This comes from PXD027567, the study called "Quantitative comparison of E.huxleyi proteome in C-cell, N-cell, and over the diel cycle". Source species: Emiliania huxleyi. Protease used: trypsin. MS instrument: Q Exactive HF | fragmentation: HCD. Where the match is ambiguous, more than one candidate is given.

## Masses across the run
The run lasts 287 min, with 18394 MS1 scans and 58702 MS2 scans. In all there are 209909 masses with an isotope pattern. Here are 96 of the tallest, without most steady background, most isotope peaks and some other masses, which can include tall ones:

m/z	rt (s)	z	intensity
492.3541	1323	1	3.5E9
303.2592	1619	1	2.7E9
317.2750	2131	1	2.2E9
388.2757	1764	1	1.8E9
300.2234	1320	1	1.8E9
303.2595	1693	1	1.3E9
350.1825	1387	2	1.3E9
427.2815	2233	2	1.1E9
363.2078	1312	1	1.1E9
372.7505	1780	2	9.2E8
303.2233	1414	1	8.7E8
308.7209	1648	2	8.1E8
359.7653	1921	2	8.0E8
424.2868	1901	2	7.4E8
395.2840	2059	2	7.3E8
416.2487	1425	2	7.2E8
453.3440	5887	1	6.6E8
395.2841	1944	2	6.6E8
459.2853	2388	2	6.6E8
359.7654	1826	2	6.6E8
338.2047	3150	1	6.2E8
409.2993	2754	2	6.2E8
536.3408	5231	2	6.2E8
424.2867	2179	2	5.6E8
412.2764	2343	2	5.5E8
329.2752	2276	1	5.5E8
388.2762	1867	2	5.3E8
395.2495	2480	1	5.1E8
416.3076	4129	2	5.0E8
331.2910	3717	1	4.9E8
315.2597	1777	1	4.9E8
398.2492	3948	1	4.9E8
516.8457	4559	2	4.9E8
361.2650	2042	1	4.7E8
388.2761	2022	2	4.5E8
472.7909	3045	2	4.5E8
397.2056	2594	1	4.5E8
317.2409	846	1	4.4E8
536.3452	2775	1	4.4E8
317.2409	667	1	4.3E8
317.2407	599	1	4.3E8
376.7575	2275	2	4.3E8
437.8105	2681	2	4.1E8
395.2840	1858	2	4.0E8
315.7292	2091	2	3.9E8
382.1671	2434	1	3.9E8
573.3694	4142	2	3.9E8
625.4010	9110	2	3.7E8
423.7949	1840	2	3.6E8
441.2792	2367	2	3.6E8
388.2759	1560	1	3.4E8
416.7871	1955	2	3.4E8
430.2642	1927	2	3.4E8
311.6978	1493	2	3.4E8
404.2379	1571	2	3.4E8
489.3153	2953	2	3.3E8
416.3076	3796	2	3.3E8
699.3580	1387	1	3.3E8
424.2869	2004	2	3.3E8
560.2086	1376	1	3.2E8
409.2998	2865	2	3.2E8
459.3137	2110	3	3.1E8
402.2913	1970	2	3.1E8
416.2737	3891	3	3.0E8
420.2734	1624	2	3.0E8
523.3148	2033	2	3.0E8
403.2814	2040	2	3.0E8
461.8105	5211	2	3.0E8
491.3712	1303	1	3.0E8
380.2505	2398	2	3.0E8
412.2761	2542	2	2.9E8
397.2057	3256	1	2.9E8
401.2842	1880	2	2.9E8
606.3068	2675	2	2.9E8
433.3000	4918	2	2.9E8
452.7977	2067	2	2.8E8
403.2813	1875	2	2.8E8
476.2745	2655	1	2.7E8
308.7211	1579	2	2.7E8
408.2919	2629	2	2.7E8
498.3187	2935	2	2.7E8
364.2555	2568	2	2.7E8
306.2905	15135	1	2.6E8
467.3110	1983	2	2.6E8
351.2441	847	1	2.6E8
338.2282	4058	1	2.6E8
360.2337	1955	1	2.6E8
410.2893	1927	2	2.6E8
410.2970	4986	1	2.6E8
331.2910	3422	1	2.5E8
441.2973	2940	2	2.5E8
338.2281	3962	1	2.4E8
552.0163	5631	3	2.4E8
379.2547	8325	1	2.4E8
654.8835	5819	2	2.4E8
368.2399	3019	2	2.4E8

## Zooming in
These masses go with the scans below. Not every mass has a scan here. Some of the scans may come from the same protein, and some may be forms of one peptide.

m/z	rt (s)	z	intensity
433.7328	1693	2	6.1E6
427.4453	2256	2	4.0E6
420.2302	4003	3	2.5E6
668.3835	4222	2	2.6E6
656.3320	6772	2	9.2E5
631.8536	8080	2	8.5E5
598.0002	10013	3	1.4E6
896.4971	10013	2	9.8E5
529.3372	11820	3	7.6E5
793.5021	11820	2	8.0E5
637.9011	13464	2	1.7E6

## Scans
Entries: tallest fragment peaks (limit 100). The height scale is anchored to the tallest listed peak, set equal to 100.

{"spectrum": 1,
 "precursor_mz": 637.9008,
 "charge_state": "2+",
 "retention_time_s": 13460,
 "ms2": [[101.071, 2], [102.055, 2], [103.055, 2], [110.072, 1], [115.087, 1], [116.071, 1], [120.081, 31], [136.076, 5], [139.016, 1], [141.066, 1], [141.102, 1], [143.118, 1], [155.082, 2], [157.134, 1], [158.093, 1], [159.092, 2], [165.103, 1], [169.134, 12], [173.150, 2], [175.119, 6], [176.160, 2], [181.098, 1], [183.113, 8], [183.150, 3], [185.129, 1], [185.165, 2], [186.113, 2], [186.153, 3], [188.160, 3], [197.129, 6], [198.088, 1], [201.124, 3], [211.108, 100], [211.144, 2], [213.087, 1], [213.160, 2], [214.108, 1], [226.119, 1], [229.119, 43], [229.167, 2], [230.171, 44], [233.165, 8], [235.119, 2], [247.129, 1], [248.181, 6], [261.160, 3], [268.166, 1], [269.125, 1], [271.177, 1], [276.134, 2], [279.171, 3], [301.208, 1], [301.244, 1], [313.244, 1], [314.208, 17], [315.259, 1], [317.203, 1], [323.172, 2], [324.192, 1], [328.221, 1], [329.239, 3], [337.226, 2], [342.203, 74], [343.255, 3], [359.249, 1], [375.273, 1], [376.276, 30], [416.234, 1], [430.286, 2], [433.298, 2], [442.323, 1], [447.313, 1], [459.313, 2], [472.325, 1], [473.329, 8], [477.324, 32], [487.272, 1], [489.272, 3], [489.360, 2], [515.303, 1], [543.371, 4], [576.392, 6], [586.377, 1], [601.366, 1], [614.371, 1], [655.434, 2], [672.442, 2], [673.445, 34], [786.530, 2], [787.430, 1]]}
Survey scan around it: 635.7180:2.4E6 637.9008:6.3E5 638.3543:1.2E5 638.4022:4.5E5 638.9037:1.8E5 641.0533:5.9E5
Ion assignments:
102.055: a1
120.081: imm. F
169.134: internal PV-CO
183.150: internal LP-CO
185.165: internal VL-CO
197.129: internal PV
201.124: a2
211.108: b2-H2O
211.144: internal LP
213.160: internal VL
229.119: b2
230.171: tag ion
233.165: internal LF-CO
261.160: internal LF
314.208: a3
324.192: b3-H2O
328.221: y4-H2O++
337.226: y4++
342.203: b3
359.249: y1-NH3
376.276: y1
459.313: y2-H2O
477.324: y2
489.272: b4
576.392: y3
655.434: y4-H2O
673.445: y4
786.530: y5
Sequence: [+42.0106]-SVLFLPVTK[+229.1629] 99%

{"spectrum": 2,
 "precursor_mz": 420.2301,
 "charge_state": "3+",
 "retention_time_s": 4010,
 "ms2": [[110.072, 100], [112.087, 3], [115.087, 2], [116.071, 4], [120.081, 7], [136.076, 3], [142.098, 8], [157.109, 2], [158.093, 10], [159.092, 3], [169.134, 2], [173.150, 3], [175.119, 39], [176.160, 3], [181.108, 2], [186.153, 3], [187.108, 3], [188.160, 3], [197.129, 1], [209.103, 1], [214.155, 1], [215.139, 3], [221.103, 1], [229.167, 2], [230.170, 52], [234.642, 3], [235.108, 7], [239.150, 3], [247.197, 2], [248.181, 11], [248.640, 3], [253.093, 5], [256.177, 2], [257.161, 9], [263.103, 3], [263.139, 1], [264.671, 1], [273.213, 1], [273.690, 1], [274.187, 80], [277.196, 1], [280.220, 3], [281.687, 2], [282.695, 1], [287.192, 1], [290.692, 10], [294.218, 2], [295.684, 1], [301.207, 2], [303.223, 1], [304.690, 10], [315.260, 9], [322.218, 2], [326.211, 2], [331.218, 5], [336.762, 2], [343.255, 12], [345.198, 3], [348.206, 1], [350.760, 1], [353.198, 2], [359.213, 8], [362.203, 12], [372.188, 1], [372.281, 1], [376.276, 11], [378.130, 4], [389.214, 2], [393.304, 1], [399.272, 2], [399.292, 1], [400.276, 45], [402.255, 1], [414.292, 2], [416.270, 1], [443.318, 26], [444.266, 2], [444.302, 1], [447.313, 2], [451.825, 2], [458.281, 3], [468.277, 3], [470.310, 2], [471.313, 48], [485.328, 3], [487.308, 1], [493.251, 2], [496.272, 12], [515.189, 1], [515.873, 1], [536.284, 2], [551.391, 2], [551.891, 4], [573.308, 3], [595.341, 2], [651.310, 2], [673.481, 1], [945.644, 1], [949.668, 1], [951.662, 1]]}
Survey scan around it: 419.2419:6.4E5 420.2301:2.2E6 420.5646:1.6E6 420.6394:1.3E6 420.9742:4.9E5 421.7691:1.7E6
Ion assignments:
110.072: imm. H
112.087: imm. R-NH3
120.081: imm. F
157.109: y1-H2O
158.093: y1-NH3
175.119: y1
181.108: internal AH-CO
209.103: internal AH
230.170: tag ion
235.108: internal DF-CO
253.093: internal HD
256.177: y2-H2O
257.161: y2-NH3
263.103: internal DF
274.187: y2
295.684: b4-H2O++
304.690: b4++
315.260: a1
343.255: b1
353.198: b5-H2O++
362.203: b5++
372.188: y3-NH3
372.281: a2
378.130: internal DFD
389.214: y3
400.276: b2
443.318: a3
471.313: b3
493.251: b7++
515.189: internal HDFD
536.284: y4
651.310: y5
Sequence: [+229.1629]-IGAHDFDVR 99%

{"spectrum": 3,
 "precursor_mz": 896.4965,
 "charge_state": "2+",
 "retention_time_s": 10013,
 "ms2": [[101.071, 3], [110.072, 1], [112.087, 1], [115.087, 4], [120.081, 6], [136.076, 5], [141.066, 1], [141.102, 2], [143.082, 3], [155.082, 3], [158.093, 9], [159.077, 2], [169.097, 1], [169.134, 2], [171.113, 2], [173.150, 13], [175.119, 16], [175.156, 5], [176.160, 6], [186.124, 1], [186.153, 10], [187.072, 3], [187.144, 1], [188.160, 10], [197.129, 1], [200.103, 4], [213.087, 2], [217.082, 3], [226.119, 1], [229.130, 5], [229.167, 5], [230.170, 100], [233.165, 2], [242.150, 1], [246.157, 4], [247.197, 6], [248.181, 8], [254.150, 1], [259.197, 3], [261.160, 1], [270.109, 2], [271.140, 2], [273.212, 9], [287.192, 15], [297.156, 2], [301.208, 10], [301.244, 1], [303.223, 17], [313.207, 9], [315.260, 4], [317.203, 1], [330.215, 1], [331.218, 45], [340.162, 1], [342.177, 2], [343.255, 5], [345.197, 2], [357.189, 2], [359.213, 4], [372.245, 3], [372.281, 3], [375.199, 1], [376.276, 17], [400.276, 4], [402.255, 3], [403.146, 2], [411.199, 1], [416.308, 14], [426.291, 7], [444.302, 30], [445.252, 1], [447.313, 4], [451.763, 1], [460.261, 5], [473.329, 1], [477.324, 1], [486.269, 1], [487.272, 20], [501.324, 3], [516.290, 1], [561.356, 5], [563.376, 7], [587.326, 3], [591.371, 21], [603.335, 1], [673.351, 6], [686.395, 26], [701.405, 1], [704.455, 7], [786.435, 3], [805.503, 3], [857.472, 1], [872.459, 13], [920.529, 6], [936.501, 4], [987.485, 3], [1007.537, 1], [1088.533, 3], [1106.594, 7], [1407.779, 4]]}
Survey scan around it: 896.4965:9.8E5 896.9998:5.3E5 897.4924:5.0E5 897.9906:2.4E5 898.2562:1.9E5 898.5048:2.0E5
Ion assignments:
101.071: imm. Q
112.087: imm. R-NH3
120.081: imm. F
158.093: y1-NH3
175.119: y1
229.130: y2-NH3
230.170: tag ion
242.150: internal VAA
246.157: y2
271.140: internal AAQ
303.223: a1
331.218: b1
342.177: internal AAAQ
357.189: y3-NH3
403.146: internal TDAD
416.308: a2
426.291: b2-H2O
444.302: b2
445.252: y4
516.290: y5
563.376: a3
587.326: y6
591.371: b3
686.395: y7
704.455: b4
805.503: b5
872.459: y9
920.529: b6
987.485: y10
1088.533: y11
1106.594: b8
Sequence: [+229.1629]-TIFLTDADVAAAQAR 99%

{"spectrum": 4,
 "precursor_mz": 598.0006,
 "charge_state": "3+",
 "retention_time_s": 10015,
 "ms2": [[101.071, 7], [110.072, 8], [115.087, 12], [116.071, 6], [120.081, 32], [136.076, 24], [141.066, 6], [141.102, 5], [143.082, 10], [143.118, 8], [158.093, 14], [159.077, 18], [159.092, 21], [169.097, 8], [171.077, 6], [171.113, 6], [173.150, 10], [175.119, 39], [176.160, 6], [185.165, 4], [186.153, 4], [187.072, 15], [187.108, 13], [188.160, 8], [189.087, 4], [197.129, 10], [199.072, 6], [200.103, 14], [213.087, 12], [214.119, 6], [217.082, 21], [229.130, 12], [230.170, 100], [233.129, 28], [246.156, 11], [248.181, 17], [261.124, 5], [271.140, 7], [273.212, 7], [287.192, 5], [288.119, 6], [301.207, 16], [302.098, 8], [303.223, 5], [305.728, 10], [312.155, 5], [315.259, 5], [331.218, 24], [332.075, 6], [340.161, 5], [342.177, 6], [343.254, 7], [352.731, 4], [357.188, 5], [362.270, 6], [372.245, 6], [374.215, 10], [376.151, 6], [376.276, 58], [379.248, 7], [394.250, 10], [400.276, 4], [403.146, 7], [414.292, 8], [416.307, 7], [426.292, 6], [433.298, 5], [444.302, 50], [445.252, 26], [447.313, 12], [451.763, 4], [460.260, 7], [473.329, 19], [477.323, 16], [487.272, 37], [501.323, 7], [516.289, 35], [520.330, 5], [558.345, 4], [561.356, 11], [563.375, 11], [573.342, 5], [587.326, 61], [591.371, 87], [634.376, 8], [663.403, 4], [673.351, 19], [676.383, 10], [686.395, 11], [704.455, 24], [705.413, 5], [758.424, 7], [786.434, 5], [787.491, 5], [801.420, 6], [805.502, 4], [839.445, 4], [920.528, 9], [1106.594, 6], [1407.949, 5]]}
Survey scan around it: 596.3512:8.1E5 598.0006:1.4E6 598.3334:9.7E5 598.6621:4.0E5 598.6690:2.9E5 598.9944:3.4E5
Same neutral mass as scan 3, at another charge and at about the same time. The peaks in common include scan 3's b6, b8, y1, y2, y4, y5, y6 and y7.
Ion assignments:
101.071: imm. Q
120.081: imm. F
158.093: y1-NH3
175.119: y1
214.119: internal AAA
229.130: y2-NH3
230.170: tag ion
246.156: y2
271.140: internal AAQ
288.119: internal TDA
302.098: internal DAD
303.223: a1
331.218: b1
342.177: internal AAAQ
357.188: y3-NH3
374.215: y3
403.146: internal TDAD
416.307: a2
426.292: b2-H2O
444.302: b2
445.252: y4
516.289: y5
563.375: a3
587.326: y6
591.371: b3
686.395: y7
704.455: b4
787.491: b5-H2O
801.420: y8
805.502: b5
920.528: b6
1106.594: b8
Sequence: [+229.1629]-TIFLTDADVAAAQAR 99%
Another precursor seems to contribute: [+229.1629]-AADWLAPYDNAK[+229.1629] (3+, m/z 598.33): b2 372.245, y1 376.276, y2 447.313, b3 487.272, y3 561.356, b4 673.351, y4 676.383, b5 786.434, y5 839.445

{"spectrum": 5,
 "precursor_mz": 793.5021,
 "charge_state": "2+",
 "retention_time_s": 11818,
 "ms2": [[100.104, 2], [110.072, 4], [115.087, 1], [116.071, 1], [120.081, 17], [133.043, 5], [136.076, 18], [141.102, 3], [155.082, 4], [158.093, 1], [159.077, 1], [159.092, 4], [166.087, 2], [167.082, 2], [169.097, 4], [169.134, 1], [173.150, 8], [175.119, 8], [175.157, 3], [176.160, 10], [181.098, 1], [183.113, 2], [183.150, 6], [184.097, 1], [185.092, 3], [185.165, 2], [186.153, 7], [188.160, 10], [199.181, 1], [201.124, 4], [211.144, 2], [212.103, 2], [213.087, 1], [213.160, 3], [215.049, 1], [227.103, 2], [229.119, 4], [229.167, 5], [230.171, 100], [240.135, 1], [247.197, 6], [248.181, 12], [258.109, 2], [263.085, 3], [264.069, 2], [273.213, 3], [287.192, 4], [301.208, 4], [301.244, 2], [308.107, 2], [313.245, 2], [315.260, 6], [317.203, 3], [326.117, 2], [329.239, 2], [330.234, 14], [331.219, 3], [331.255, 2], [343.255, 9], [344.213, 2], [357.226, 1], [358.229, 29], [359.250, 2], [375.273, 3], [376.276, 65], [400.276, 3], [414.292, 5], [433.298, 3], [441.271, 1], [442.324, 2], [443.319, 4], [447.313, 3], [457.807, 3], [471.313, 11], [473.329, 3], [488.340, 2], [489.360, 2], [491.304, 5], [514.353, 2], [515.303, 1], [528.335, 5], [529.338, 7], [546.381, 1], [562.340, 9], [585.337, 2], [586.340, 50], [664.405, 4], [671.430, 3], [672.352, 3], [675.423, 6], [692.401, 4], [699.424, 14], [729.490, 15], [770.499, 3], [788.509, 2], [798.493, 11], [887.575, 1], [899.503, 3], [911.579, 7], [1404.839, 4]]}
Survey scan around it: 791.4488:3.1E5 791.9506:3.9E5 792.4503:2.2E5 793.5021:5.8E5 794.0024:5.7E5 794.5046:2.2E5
Ion assignments:
230.171: tag ion
330.234: a1
358.229: b1
359.250: y1-NH3
376.276: y1
441.271: internal LDLV
443.319: a2
471.313: b2
491.304: y2
562.340: y3
586.340: b3
671.430: a4
675.423: y4
699.424: b4
770.499: y5-H2O
788.509: y5
798.493: b5
887.575: y6
911.579: b6
Sequence: [+229.1629]-QLDLVLIADK[+229.1629] 99%

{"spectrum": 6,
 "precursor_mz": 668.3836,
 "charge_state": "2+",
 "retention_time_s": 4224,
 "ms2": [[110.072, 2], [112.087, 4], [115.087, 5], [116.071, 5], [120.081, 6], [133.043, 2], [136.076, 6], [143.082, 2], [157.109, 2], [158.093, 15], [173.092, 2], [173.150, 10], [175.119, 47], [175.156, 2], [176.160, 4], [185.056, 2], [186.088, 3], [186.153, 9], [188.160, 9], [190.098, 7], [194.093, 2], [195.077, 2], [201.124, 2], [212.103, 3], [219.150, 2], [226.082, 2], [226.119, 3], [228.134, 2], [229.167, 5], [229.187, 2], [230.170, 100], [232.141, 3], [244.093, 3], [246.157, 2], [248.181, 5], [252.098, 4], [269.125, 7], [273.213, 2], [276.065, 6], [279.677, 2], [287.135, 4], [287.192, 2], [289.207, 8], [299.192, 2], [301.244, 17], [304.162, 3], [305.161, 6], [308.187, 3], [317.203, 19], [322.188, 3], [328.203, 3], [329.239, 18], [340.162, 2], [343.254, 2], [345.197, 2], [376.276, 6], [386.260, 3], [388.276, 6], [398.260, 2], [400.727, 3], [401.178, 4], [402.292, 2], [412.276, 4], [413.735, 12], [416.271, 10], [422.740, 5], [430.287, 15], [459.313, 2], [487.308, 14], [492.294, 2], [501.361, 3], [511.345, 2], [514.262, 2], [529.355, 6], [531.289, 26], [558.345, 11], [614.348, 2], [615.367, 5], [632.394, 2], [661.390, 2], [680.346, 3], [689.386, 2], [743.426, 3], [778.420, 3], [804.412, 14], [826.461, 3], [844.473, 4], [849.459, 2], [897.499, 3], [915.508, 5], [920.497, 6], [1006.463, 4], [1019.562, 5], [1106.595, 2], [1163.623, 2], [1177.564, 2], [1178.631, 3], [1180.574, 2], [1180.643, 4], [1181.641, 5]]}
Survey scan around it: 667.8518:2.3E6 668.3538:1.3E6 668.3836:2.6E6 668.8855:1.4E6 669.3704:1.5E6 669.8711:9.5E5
Ion assignments:
112.087: imm. R-NH3
120.081: imm. F
157.109: y1-H2O
158.093: y1-NH3
175.119: y1
230.170: tag ion
269.125: internal GQT-H2O
287.135: internal GQT
289.207: a1
305.161: y2-NH3
317.203: b1
322.188: y2
388.276: a2
398.260: b2-H2O
416.271: b2
459.313: a3
487.308: b3
492.294: y4
558.345: b4
615.367: b5
743.426: b6
778.420: y7
826.461: b7-H2O
844.473: b7
849.459: y8
897.499: b8-H2O
915.508: b8
920.497: y9
1019.562: y10
Sequence: [+229.1629]-SVAAGQTAVFR 99%
Another precursor seems to contribute: [+229.1629]-VTVC[+57.0215]DLNER (2+, m/z 667.85): y2 304.162, b2 430.287, b3 529.355, y4 531.289, b4 689.386, b5 804.412, y8 1006.463

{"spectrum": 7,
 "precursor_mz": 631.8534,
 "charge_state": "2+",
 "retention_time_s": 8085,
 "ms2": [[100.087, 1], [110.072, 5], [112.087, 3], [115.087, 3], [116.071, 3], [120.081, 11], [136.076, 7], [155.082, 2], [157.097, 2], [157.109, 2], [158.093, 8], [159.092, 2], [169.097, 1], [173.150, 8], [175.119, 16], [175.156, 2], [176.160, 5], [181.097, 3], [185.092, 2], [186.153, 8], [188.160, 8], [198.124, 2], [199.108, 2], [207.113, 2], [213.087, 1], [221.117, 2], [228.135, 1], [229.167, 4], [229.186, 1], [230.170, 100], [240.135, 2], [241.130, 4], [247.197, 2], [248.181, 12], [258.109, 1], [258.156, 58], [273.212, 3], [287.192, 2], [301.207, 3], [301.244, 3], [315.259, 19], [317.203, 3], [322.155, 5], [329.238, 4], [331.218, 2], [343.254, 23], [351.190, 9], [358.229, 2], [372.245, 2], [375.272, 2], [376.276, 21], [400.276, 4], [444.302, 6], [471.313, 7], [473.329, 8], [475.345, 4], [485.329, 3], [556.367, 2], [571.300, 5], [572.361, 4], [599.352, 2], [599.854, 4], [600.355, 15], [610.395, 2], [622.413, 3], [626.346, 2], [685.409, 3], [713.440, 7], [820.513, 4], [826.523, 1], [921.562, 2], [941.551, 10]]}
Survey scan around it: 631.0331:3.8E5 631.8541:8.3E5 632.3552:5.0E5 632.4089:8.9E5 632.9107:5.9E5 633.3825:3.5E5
Ion assignments:
112.087: imm. R-NH3
157.109: y1-H2O
158.093: y1-NH3
175.119: y1
230.170: tag ion
258.156: y2-CH4SO
315.259: a1
322.155: y2
343.254: b1
471.313: b2
572.361: a3
599.352: y5-CH4SO
599.854: p-CH4SO++
600.355: b3
713.440: b4
826.523: b5
941.551: b6
Sequence: [+229.1629]-IQELIDM[+15.9949]R 90%

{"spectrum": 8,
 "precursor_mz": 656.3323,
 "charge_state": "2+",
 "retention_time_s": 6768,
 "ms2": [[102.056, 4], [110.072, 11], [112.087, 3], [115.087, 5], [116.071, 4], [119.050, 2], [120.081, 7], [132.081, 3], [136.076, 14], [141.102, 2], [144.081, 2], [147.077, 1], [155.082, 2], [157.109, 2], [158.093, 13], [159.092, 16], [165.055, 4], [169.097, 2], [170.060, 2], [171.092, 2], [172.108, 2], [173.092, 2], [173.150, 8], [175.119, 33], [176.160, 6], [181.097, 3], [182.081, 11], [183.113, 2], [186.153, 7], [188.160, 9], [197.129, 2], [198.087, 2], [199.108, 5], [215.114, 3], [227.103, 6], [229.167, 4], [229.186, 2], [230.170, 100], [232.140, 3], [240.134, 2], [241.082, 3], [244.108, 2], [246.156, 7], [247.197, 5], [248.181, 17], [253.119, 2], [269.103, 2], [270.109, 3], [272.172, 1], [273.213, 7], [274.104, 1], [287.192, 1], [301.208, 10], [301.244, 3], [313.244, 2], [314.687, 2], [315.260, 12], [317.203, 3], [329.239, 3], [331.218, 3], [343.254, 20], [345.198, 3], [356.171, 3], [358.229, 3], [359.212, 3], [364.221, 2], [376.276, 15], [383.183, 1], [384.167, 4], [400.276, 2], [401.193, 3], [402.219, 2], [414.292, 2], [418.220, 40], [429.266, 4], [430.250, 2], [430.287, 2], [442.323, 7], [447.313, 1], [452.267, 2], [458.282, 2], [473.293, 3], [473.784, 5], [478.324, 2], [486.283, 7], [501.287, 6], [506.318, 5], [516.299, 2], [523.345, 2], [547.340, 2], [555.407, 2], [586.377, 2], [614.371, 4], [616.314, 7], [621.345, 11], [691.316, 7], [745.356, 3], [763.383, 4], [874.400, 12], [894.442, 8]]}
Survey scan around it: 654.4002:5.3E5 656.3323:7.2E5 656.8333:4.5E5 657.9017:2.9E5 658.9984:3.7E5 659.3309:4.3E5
Ion assignments:
112.087: imm. R-NH3
136.076: imm. Y
157.109: y1-H2O
158.093: y1-NH3
159.092: imm. W
175.119: y1
215.114: y2-NH3
230.170: tag ion
232.140: y2
274.104: internal DTG
315.260: a1
343.254: b1
401.193: y3-NH3
418.220: y3
478.324: a2
506.318: b2
621.345: b3
691.316: y6
894.442: b6
Sequence: [+229.1629]-LYDTGDWGR 75%

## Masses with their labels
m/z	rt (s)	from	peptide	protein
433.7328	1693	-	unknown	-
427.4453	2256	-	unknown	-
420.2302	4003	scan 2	[+229.1629]-IGAHDFDVR	Translation initiation factor IF-3 (A0A7S3WRJ9)
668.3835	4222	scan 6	[+229.1629]-SVAAGQTAVFR	Sideroflexin (A0A6U8NNT0)
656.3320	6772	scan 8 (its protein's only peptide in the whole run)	[+229.1629]-LYDTGDWGR (uncertain)	Carrier domain-containing protein (R1D4R4), if the peptide is right (rests on one peptide)
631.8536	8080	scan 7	[+229.1629]-IQELIDM[+15.9949]R	Sideroflexin (A0A6U8NNT0)
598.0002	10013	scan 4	[+229.1629]-TIFLTDADVAAAQAR	Sideroflexin (A0A6U8NNT0)
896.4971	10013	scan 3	[+229.1629]-TIFLTDADVAAAQAR	Sideroflexin (A0A6U8NNT0)
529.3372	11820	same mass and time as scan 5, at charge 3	[+229.1629]-QLDLVLIADK[+229.1629]	Translation initiation factor IF-3 (A0A7S3WRJ9)
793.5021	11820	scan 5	[+229.1629]-QLDLVLIADK[+229.1629]	Translation initiation factor IF-3 (A0A7S3WRJ9)
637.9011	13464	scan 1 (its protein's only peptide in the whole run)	[+42.0106]-SVLFLPVTK[+229.1629]	Uncharacterized protein (R1FQI6) (rests on one peptide)

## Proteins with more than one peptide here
- Scans 2 and 5: 2 peptides of Translation initiation factor IF-3 (EHUX00137_LOCUS30612, A0A7S3WRJ9). These scans cover residues 129-138 and 181-189 of its 270 residues.
- Scans 3, 4, 6 and 7: 3 peptides of Sideroflexin (EHUX00137_LOCUS19100, A0A6U8NNT0). These scans cover residues 71-93 and 266-276 of its 371 residues.